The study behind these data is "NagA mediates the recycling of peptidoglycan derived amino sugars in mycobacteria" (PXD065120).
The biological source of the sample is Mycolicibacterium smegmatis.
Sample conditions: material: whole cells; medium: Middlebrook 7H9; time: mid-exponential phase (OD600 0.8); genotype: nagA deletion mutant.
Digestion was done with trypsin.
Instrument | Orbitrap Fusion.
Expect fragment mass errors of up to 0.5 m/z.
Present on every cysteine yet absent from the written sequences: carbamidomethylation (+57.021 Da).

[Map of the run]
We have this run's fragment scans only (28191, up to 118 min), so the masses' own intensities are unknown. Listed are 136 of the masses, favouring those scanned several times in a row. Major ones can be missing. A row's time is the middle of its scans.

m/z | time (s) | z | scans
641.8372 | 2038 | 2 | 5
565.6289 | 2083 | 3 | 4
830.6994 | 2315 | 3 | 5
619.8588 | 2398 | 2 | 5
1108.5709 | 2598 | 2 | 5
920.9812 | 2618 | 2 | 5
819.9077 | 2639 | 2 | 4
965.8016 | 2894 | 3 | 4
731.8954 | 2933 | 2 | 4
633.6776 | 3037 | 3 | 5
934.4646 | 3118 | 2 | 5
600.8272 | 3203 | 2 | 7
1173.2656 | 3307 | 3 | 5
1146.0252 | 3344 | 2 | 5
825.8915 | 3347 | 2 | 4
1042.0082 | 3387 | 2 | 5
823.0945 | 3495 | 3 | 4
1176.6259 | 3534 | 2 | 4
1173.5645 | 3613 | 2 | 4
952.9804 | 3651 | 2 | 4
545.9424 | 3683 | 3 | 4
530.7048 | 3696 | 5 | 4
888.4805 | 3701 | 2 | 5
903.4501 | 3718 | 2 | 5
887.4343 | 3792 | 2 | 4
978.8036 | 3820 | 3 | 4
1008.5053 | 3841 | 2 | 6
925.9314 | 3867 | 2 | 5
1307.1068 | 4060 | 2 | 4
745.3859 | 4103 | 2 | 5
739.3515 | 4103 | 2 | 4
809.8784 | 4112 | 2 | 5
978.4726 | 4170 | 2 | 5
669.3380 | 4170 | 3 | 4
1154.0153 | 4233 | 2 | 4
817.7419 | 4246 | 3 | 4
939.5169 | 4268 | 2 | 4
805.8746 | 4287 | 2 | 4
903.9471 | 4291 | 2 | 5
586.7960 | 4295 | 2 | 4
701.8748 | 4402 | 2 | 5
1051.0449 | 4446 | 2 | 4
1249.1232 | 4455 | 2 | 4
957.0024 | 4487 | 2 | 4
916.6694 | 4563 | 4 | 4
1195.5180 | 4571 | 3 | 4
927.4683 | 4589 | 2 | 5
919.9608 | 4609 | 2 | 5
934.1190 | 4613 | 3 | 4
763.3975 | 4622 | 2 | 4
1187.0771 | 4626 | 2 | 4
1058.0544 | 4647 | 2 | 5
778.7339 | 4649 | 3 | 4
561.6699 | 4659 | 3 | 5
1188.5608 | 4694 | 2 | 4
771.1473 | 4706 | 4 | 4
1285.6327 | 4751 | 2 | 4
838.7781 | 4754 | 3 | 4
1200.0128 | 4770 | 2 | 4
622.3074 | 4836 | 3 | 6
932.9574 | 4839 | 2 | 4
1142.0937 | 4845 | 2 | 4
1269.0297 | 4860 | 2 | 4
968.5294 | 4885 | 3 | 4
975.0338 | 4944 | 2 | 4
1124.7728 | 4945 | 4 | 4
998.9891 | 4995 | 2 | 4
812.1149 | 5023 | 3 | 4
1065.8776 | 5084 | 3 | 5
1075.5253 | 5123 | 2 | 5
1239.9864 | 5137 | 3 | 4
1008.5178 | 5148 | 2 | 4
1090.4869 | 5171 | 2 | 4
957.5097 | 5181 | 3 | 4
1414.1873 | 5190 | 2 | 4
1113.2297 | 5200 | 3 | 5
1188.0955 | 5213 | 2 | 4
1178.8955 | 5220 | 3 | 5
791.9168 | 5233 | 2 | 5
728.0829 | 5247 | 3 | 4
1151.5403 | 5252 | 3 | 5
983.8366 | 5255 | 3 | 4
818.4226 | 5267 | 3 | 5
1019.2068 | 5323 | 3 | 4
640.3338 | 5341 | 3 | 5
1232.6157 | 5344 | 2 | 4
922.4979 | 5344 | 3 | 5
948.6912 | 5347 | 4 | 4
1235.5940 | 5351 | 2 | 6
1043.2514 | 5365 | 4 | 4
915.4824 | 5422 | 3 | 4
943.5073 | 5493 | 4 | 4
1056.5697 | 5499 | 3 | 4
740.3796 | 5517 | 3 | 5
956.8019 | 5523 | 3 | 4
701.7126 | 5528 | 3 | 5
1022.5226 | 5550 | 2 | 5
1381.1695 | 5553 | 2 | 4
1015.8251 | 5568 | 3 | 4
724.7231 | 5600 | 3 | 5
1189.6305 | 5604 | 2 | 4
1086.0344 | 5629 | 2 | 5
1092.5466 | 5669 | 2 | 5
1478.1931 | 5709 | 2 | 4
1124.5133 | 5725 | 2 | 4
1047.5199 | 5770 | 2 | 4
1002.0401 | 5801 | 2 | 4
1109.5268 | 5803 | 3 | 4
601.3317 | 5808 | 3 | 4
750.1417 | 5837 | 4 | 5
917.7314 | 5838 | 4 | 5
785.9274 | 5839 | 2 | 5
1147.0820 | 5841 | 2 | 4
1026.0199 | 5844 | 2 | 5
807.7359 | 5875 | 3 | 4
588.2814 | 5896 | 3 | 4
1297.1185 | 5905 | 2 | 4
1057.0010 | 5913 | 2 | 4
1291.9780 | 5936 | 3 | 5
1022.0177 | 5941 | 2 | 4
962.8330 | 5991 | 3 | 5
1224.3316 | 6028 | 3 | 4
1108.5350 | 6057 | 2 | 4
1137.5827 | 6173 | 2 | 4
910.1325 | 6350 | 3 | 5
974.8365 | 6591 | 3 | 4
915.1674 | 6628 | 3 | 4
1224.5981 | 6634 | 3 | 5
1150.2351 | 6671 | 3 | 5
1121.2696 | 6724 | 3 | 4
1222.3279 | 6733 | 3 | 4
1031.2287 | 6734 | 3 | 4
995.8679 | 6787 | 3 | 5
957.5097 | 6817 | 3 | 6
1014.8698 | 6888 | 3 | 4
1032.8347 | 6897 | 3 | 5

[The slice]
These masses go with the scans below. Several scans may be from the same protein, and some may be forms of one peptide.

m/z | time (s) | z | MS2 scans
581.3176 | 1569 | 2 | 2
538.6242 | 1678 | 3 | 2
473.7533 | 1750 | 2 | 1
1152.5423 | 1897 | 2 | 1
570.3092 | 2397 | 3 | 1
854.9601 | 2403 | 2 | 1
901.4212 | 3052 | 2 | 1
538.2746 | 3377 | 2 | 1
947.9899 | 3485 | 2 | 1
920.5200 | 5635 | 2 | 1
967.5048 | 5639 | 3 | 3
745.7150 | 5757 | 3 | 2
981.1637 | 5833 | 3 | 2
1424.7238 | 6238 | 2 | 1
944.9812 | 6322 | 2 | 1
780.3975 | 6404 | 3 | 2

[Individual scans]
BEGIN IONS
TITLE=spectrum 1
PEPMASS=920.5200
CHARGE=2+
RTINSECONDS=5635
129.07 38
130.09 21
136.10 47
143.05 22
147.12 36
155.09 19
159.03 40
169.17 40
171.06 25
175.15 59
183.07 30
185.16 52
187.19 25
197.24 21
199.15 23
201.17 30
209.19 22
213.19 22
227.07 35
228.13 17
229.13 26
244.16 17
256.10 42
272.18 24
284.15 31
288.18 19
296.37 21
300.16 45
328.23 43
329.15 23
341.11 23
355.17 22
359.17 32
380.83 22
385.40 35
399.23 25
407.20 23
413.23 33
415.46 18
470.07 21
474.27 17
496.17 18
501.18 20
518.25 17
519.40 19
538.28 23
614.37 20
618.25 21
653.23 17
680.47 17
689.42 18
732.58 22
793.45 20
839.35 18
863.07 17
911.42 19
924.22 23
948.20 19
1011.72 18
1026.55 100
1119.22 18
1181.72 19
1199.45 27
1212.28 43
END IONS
Peptide candidates:
1) VVGITGSSLPPSSALWLR (very high)
From: Acetoacetyl-CoA synthase (MSMEG_6024, A0R511)
Annotation: Imm-W 159.03 | a2 171.06 | y1 175.15 | b2 199.15 | b3 256.10 | y2 288.18 | a4 341.11 | b5 470.07 | y3 474.27 | b7 614.37 | y9 1026.55

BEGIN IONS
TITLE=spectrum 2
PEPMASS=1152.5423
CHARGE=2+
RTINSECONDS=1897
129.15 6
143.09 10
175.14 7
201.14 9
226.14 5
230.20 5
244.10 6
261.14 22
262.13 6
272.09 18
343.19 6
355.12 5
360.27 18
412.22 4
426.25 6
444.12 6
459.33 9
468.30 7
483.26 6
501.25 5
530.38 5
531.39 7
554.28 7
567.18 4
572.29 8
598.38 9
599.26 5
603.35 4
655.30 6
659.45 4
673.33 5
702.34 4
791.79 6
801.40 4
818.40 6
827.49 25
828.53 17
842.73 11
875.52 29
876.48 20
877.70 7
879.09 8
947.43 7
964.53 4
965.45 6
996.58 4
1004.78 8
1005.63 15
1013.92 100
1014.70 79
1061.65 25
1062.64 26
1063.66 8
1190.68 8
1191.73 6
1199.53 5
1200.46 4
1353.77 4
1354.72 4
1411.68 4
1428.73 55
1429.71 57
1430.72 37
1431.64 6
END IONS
Peptide candidates:
1) [+42.0106]-MDADPTSDDAASDGEKRLVIR (high)
From: Peptidyl-tRNA hydrolase (MSMEI_2122, I7FZI2)
Annotation: y1 175.14 | a2 261.14 | b2-NH3 272.09 | b3 360.27 | b5-H2O 554.28 | b5 572.29 | b6-H2O 655.30 | b6 673.33 | b8 875.52 | b8 iso1 876.48 | b10 1061.65 | y13 1429.71 | y13 iso1 1430.72

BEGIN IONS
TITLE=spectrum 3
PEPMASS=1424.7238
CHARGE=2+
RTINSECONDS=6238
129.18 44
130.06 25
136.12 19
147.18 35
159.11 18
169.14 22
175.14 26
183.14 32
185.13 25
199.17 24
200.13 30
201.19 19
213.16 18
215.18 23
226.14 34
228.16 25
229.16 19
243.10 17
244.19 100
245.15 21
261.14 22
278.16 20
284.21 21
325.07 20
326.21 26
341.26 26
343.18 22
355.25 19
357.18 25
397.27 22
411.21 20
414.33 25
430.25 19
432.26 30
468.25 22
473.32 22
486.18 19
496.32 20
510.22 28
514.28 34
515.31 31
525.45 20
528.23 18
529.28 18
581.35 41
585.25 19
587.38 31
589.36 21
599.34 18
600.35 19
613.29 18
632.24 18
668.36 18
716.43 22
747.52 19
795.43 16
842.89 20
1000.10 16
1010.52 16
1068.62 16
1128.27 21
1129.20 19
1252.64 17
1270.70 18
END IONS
Peptide candidates:
1) ELTTTAVDFDHPLWVLYSSGTTGLPK (high)
From: Acetoacetyl-CoA synthase (MSMEG_6024, A0R511)
Annotation: y1-H2O 129.18 | Imm-Y 136.12 | y1 147.18 | Imm-W 159.11 | a2 215.18 | y2-H2O 226.14 | b2 243.10 | y2 244.19 | b3-H2O 326.21 | y3 357.18 | y4-NH3 397.27 | y4 414.33 | b5-H2O 528.23 | a6 589.36 | b6-H2O or y6-NH3 599.34 | b7 716.43 | y10 1010.52

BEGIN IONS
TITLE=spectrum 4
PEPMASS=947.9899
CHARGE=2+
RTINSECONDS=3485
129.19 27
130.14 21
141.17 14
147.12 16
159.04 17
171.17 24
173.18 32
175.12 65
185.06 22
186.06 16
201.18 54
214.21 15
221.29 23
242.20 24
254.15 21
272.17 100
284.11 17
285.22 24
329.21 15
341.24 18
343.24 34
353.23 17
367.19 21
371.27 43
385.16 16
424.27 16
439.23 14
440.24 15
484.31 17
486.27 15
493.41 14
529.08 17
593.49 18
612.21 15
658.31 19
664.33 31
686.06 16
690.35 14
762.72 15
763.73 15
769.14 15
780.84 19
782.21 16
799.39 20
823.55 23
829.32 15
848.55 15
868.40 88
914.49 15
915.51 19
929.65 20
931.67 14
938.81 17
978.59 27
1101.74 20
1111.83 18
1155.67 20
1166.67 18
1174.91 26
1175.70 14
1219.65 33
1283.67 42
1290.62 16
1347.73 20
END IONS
Peptide candidates:
1) TVAVLGAGTM[+15.9949]GSGIATVM[+15.9949]AR (high)
From: 3-hydroxybutyryl-CoA dehydrogenase (MSMEG_4116, A0QZR0)
Annotation: a2 173.18 | y1 175.12 | b2 201.18 | b3-H2O 254.15 | b3 272.17 | a4 343.24 | b4-H2O 353.23 | b4 371.27 | b5 484.31 | y5 593.49 | y6 664.33 | y10 978.59 | y13 1283.67

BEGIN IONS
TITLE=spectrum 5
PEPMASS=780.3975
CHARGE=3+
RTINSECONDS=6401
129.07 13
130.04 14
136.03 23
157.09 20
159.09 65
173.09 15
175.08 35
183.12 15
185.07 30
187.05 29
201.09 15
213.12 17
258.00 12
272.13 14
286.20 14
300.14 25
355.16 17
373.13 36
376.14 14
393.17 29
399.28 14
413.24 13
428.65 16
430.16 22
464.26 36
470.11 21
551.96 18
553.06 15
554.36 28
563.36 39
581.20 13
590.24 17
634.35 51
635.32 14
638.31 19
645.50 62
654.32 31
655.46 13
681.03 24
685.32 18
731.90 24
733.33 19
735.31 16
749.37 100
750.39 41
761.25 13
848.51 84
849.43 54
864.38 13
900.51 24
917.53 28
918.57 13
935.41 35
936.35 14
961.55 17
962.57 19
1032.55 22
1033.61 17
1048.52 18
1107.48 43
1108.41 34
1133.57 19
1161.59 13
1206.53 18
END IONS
Peptide candidates:
1) DAWAGHPVTGDVTALVDAVAAFR (very high)
From: Adenosylcobinamide kinase (cobU, I7FGU2)
Annotation: y1-H2O 157.09 | Imm-W 159.09 | y1 175.08 | b2 187.05 | b3-H2O 355.16 | b3 373.13 | y3-NH3 376.14 | y3 393.17 | y4 464.26 | b11^2 554.36 | y5 563.36 | y6 634.35 | y6 iso1 635.32 | b6 638.31 | b13-H2O^2 645.50 | b13^2 654.32 | b14-H2O^2 681.03 | b7 735.31 | y7 749.37 | y7 iso1 750.39 | y8 848.51 | y8 iso1 849.43 | b9 935.41 | b9 iso1 936.35 | y9 961.55 | y10 1032.55 | y10 iso1 1033.61 | b11 1107.48 | b11 iso1 1108.41 | y11 1133.57 | b12 1206.53

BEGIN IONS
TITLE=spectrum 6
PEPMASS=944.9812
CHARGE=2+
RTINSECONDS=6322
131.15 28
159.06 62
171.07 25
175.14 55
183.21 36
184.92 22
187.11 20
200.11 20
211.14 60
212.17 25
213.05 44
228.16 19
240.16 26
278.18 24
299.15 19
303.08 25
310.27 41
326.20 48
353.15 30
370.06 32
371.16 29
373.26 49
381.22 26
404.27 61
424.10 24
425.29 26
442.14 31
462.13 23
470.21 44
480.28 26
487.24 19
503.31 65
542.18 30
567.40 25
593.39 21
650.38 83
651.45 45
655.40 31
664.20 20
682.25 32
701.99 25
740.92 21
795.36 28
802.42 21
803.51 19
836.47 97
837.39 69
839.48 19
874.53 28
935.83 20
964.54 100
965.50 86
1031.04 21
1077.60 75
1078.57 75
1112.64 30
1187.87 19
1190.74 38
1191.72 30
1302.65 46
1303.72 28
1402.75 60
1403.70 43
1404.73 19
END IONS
Peptide candidates:
1) SAVDNPDLLQWFVTQR (very high)
From: Acetoacetyl-CoA synthase (MSMEG_6024, A0R511)
Annotation: a2 131.15 | y1 175.14 | b3-H2O 240.16 | y2 303.08 | b4 373.26 | y3 404.27 | b5-NH3 470.21 | b5 487.24 | y4 503.31 | b6-NH3 567.40 | y5 650.38 | y5 iso1 651.45 | b7-NH3 682.25 | y11^2 701.99 | b8-NH3 795.36 | y6 836.47 | p-H2O^2 935.83 | y7 964.54 | y8 1077.60 | y9 1190.74 | y9 iso1 1191.72 | y11 1402.75 | y11 iso1 1403.70

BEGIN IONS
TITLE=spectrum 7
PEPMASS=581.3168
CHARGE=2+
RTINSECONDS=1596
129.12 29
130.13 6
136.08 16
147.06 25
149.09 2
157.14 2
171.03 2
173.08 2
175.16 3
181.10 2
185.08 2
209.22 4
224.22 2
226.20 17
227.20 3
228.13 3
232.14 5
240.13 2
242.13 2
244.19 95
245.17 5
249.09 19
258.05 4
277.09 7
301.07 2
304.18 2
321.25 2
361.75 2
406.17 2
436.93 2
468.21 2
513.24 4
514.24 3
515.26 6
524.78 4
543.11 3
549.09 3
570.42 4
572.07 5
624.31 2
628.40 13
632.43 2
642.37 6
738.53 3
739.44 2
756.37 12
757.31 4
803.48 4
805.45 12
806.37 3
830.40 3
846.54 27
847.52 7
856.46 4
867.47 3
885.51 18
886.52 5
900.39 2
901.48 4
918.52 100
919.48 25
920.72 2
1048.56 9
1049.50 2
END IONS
Peptide candidates:
1) LYEQLRDPK (very high)
From: 3-hydroxybutyryl-CoA dehydrogenase (MSMEG_4116, A0QZR0)
Annotation: y1-H2O 129.12 | Imm-Y 136.08 | y1 147.06 | y2-H2O 226.20 | y2 244.19 | a2 249.09 | b2 277.09 | b3 406.17 | y4 515.26 | y8^2 524.78 | y5 628.40 | y6-H2O 738.53 | y6 756.37 | y6 iso1 757.31 | b6 803.48 | y7-H2O 867.47 | y7 885.51 | y7 iso1 886.52 | b7-H2O 900.39 | b7-NH3 901.48 | b7 918.52 | b7 iso1 919.48 | y8 1048.56 | y8 iso1 1049.50

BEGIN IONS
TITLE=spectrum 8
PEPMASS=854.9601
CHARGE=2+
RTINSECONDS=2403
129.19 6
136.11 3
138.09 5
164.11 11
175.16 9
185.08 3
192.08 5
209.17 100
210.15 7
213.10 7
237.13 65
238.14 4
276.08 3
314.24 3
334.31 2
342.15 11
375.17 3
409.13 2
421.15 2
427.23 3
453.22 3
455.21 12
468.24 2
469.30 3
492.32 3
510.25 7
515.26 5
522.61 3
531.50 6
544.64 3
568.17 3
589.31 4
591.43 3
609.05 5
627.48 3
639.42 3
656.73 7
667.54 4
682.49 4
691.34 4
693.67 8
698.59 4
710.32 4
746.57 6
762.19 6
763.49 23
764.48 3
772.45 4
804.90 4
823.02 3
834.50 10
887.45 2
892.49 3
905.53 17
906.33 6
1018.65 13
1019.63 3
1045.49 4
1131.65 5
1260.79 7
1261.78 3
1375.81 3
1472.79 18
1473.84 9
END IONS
Peptide candidates:
1) HVPDEIIAAPGVPHTR (very high)
From: Acetoacetyl-CoA synthase (MSMEG_6024, A0R511)
Annotation: y1 175.16 | a2 209.17 | b2 237.13 | y2 276.08 | b3 334.31 | y4-H2O 492.32 | y4 510.25 | b6 691.34 | y7 763.49 | y7 iso1 764.48 | y8 834.50 | y9-H2O 887.45 | y9 905.53 | y9 iso1 906.33 | y10 1018.65 | y10 iso1 1019.63 | y11 1131.65 | y12 1260.79 | y12 iso1 1261.78 | y13 1375.81 | y14 1472.79 | y14 iso1 1473.84

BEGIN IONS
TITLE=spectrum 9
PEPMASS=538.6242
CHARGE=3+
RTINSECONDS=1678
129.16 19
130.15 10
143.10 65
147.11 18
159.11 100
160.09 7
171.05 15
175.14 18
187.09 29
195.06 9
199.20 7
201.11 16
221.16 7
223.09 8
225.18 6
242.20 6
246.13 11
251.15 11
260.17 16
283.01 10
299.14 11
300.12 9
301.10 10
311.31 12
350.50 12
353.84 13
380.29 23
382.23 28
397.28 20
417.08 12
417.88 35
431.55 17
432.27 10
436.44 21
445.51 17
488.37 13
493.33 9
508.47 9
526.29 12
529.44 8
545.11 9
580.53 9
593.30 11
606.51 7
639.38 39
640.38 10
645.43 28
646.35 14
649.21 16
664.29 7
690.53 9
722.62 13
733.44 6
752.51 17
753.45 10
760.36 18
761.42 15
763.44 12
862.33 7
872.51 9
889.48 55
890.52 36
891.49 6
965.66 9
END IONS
Peptide candidates:
1) GIM[+15.9949]HGHGGVLIEHLK (very high)
From: Acetoacetyl-CoA synthase (MSMEG_6024, A0R511)
Annotation: a2 143.10 | y1 147.11 | b2 171.05 | y3^2 199.20 | y2-H2O 242.20 | y2 260.17 | b7^2 353.84 | b8^2 382.23 | y3 397.28 | b10^2 488.37 | y4 526.29 | b11^2 545.11 | y11^2 580.53 | y5 639.38 | y5 iso1 640.38 | b6 or y12^2 649.21 | y13^2 722.62 | y6 752.51 | y6 iso1 753.45 | b8 763.44 | b9 862.33 | y9 965.66

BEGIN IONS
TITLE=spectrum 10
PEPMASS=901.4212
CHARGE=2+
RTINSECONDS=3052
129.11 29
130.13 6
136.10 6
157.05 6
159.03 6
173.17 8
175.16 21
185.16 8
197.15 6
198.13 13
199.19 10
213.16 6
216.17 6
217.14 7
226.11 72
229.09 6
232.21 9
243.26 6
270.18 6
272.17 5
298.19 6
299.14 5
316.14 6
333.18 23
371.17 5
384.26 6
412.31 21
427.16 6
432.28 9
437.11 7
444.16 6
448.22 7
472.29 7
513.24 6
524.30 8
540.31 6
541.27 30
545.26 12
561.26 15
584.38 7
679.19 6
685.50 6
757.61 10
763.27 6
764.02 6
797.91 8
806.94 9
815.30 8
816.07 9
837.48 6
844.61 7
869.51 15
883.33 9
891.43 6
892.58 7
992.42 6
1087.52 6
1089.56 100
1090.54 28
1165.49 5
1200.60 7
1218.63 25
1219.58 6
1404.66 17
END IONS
Peptide candidates:
1) TAPQWEPTQSDIDSAR (very high)
From: Acetoacetyl-CoA synthase (MSMEG_6024, A0R511)
Annotation: y1-H2O 157.05 | Imm-W 159.03 | b2 173.17 | y1 175.16 | y2-NH3 229.09 | b3 270.18 | y3-NH3 316.14 | y3 333.18 | y4 448.22 | y10^2 545.26 | y5 561.26 | b5 584.38 | a6 685.50 | y7 763.27 | y14^2 815.30 | y8 891.43 | p-H2O^2 892.58 | y9 992.42 | y10 1089.56 | y10 iso1 1090.54 | y11-H2O 1200.60 | y11 1218.63 | y11 iso1 1219.58 | y12 1404.66

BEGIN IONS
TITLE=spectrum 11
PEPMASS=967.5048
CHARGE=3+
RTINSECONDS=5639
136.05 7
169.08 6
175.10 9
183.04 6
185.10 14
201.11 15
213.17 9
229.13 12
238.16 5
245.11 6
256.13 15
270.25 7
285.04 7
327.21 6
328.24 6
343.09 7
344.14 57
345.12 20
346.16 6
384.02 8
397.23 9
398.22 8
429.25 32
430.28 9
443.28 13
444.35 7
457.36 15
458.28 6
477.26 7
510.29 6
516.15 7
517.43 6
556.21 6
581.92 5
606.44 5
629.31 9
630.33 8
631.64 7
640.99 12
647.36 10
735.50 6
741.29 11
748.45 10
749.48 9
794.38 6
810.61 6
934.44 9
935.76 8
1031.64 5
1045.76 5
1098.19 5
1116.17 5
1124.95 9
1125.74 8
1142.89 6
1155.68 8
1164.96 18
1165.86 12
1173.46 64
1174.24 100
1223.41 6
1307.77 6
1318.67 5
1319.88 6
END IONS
Peptide candidates:
1) LDDIVPPTTLFHTNTSTLSVTGIASGSR (high)
From: 3-hydroxybutyryl-CoA dehydrogenase (MSMEG_4116, A0QZR0)
Annotation: y1 175.10 | a2 201.11 | b2 229.13 | y2-NH3 245.11 | b3 344.14 | a4 429.25 | b4 457.36 | b4 iso1 458.28 | y5 477.26 | b5 556.21 | y7-H2O 629.31 | y7 647.36 | y8 748.45 | y10 934.44 | y22^2 1124.95 | y23^2 1173.46 | y14-H2O 1318.67

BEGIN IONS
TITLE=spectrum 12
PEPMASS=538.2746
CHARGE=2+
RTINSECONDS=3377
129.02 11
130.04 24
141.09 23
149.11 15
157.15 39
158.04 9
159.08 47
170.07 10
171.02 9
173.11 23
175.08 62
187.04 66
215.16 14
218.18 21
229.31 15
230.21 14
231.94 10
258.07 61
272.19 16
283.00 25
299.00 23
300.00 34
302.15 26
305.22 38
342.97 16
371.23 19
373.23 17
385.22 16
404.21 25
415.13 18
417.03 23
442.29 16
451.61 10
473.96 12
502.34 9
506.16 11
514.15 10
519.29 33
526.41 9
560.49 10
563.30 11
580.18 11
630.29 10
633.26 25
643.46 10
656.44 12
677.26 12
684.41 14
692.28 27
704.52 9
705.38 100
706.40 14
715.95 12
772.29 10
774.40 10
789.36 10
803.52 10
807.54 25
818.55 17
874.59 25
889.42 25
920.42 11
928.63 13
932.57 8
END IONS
Peptide candidates:
1) ADALWDVSAK (very high)
From: Acetoacetyl-CoA synthase (MSMEG_6024, A0R511)
Annotation: b2 187.04 | y2 218.18 | b3 258.07 | y3 305.22 | b4 371.23 | y4 404.21 | y5 519.29 | y6 705.38 | y6 iso1 706.40 | y7 818.55 | y8 889.42

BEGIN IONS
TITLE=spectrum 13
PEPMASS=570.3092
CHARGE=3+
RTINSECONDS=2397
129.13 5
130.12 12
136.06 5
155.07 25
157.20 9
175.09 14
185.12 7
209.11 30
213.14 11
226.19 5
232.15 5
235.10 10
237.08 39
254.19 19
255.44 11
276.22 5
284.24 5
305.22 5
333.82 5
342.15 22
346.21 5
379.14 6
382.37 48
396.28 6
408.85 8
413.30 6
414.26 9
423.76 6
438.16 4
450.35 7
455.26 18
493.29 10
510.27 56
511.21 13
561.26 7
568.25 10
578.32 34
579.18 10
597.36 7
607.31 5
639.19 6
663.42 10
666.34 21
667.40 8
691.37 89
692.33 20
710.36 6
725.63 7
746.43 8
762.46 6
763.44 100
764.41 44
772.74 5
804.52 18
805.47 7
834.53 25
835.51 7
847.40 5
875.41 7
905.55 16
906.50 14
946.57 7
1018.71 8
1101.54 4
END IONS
Same neutral mass as scan 8, in a different charge state and at about the same time. Shared peaks include that scan's b6, y1, y2, y4, y7, y8, y9 and y10.
Peptide candidates:
1) HVPDEIIAAPGVPHTR (very high)
From: Acetoacetyl-CoA synthase (MSMEG_6024, A0R511)
Annotation: y1-H2O 157.20 | y1 175.09 | a2 209.11 | b2 237.08 | y2 276.22 | y5^2 305.22 | y6^2 333.82 | b6^2 346.21 | y7^2 382.37 | y3-NH3 396.28 | y8-H2O^2 408.85 | y3 413.30 | b8^2 438.16 | y4-NH3 493.29 | y4 510.27 | y4 iso1 511.21 | b5 578.32 | b5 iso1 579.18 | a6 663.42 | y6 666.34 | y6 iso1 667.40 | b6 691.37 | b6 iso1 692.33 | y7-NH3 746.43 | y7 763.44 | y7 iso1 764.41 | b7 804.52 | b7 iso1 805.47 | y8 834.53 | y8 iso1 835.51 | b8 875.41 | y9 905.55 | b9 946.57 | y10 1018.71

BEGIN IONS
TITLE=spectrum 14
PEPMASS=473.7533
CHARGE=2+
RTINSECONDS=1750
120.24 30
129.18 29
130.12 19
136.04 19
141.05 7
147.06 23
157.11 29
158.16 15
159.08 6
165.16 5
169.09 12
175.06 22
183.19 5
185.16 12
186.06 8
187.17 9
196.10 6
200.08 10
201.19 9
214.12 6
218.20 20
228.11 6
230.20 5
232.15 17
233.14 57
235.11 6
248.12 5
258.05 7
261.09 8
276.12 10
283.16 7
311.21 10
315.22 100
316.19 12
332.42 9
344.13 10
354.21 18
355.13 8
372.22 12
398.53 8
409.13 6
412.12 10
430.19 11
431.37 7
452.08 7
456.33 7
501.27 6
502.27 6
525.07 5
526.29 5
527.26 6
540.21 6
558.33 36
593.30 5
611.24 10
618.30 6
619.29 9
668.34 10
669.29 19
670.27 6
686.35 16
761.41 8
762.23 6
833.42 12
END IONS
Peptide candidates:
1) LFQGADPAK (very high)
From: Acetoacetyl-CoA synthase (MSMEG_6024, A0R511)
Annotation: y1-H2O 129.18 | y1 147.06 | y2-H2O 200.08 | y2 218.20 | a2 233.14 | b2 261.09 | y3 315.22 | b3-NH3 372.22 | y4 430.19 | y5 501.27 | y6-H2O 540.21 | y6 558.33 | y7-H2O 668.34 | y7-NH3 669.29 | y7-NH3 iso1 670.27 | y7 686.35 | y8 833.42

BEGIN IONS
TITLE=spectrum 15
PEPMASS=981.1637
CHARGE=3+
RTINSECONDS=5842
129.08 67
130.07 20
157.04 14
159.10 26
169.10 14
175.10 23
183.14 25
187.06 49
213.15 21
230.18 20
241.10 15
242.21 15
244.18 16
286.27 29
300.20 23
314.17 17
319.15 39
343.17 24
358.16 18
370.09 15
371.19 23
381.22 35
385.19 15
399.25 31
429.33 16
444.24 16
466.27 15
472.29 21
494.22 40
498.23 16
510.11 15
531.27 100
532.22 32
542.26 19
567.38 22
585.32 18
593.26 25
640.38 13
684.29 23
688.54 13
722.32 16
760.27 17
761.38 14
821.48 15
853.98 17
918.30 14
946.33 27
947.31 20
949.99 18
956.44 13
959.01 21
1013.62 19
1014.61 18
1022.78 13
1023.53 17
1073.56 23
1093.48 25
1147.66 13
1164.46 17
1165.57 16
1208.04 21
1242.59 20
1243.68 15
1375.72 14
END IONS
Peptide candidates:
1) GEVGELVITKPLPSM[+15.9949]PIAFWNDPDGSR (very high)
From: Acetoacetyl-CoA synthase (MSMEG_6024, A0R511)
Annotation: Imm-W 159.10 | b2-H2O 169.10 | y1 175.10 | b2 187.06 | y2-H2O 244.18 | b3 286.27 | y3 319.15 | b4 343.17 | b8^2 399.25 | a5 444.24 | b5 472.29 | y5 531.27 | y5 iso1 532.22 | b6 585.32 | b7 684.29 | y7 760.27 | y8 946.33 | y8 iso1 947.31 | y18-H2O^2 1013.62 | y18^2 1022.78 | y9 1093.48 | y10 1164.46 | y10 iso1 1165.57

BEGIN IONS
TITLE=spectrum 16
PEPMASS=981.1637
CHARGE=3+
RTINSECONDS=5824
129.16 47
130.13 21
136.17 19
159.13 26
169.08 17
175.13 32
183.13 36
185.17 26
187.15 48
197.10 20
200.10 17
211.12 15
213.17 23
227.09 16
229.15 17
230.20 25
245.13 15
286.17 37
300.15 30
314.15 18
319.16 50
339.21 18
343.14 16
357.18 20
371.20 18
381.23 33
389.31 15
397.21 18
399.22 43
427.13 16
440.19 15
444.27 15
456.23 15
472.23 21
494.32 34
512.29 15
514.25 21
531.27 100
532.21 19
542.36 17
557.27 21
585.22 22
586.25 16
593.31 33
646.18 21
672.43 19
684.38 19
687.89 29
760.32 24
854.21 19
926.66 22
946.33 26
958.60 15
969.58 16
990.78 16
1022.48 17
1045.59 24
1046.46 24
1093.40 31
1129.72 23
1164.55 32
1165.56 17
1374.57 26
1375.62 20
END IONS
The same precursor as scan 15 and at about the same time. The peaks in common include scan 15's y1, y3, y5, y7, y8, y9, y10 and y18^2.
Peptide candidates:
1) GEVGELVITKPLPSM[+15.9949]PIAFWNDPDGSR (very high)
From: Acetoacetyl-CoA synthase (MSMEG_6024, A0R511)
Annotation: Imm-W 159.13 | b2-H2O 169.08 | y1 175.13 | b2 187.15 | y2-NH3 245.13 | b3 286.17 | y3 319.16 | b4 343.14 | b8^2 399.22 | b5 472.23 | y5-NH3 514.25 | y5 531.27 | y5 iso1 532.21 | a6 557.27 | b6 585.22 | y6 646.18 | b7 684.38 | y12^2 687.89 | y7 760.32 | y8 946.33 | y17^2 958.60 | y18^2 1022.48 | y9 1093.40 | y20^2 1129.72 | y10 1164.55 | y10 iso1 1165.56 | y12 1374.57 | y12 iso1 1375.62

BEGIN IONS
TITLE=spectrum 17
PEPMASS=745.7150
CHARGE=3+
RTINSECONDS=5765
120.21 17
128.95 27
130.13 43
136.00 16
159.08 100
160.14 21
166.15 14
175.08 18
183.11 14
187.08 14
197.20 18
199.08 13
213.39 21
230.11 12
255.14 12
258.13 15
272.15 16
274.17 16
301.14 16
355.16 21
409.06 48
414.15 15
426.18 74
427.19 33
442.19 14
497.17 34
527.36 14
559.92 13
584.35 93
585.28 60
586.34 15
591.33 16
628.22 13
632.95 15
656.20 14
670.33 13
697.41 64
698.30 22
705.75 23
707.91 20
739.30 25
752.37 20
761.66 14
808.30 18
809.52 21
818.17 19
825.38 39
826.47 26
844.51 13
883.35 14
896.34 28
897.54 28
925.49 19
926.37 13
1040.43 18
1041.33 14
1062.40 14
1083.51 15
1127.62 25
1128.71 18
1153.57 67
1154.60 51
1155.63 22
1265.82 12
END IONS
Peptide candidates:
1) IGEARPDWLDWAQLSAPGPR (very high)
From: Acetoacetyl-CoA synthase (MSMEG_6024, A0R511)
Annotation: Imm-W 159.08 | y1 175.08 | y2-NH3 or b5-H2O^2 255.14 | y2 272.15 | y4 426.18 | y5 497.17 | b5 527.36 | y6 584.35 | y12^2 656.20 | b11^2 670.33 | y7 697.41 | y7 iso1 698.30 | b12^2 705.75 | b7 739.30 | y8-NH3 808.30 | y8 825.38 | y9 896.34 | b8 925.49 | b8 iso1 926.37 | b10 1153.57 | b10 iso1 1154.60

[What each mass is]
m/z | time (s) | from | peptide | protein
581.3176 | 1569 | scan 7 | LYEQLRDPK | 3-hydroxybutyryl-CoA dehydrogenase (A0QZR0)
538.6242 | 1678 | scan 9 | GIM[+15.9949]HGHGGVLIEHLK | Acetoacetyl-CoA synthase (A0R511)
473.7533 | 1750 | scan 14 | LFQGADPAK | Acetoacetyl-CoA synthase (A0R511)
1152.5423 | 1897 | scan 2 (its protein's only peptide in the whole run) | [+42.0106]-MDADPTSDDAASDGEKRLVIR | Peptidyl-tRNA hydrolase (I7FZI2) (rests on one peptide)
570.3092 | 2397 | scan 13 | HVPDEIIAAPGVPHTR | Acetoacetyl-CoA synthase (A0R511)
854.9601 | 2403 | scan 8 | HVPDEIIAAPGVPHTR | Acetoacetyl-CoA synthase (A0R511)
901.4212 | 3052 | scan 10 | TAPQWEPTQSDIDSAR | Acetoacetyl-CoA synthase (A0R511)
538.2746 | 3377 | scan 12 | ADALWDVSAK | Acetoacetyl-CoA synthase (A0R511)
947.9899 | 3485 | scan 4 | TVAVLGAGTM[+15.9949]GSGIATVM[+15.9949]AR | 3-hydroxybutyryl-CoA dehydrogenase (A0QZR0)
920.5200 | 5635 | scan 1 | VVGITGSSLPPSSALWLR | Acetoacetyl-CoA synthase (A0R511)
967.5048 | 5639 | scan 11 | LDDIVPPTTLFHTNTSTLSVTGIASGSR | 3-hydroxybutyryl-CoA dehydrogenase (A0QZR0)
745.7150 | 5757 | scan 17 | IGEARPDWLDWAQLSAPGPR | Acetoacetyl-CoA synthase (A0R511)
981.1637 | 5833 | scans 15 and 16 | GEVGELVITKPLPSM[+15.9949]PIAFWNDPDGSR | Acetoacetyl-CoA synthase (A0R511)
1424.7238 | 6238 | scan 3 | ELTTTAVDFDHPLWVLYSSGTTGLPK | Acetoacetyl-CoA synthase (A0R511)
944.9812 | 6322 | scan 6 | SAVDNPDLLQWFVTQR | Acetoacetyl-CoA synthase (A0R511)
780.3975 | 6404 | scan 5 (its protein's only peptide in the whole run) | DAWAGHPVTGDVTALVDAVAAFR | cobU (rests on one peptide)

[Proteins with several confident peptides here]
- Scans 1, 3, 6, 8, 9, 10, 12, 13, 14, 15, 16 and 17: 10 peptides of Acetoacetyl-CoA synthase (MSMEG_6024, A0R511). These scans cover residues 2-17, 226-286, 336-345, 379-396, 453-479, 587-602, 614-622 and 627-642 of its 644 residues.
- Scans 4, 7 and 11: 3 peptides of 3-hydroxybutyryl-CoA dehydrogenase (MSMEG_4116, A0QZR0). These scans cover residues 11-30, 110-137 and 253-261 of its 296 residues.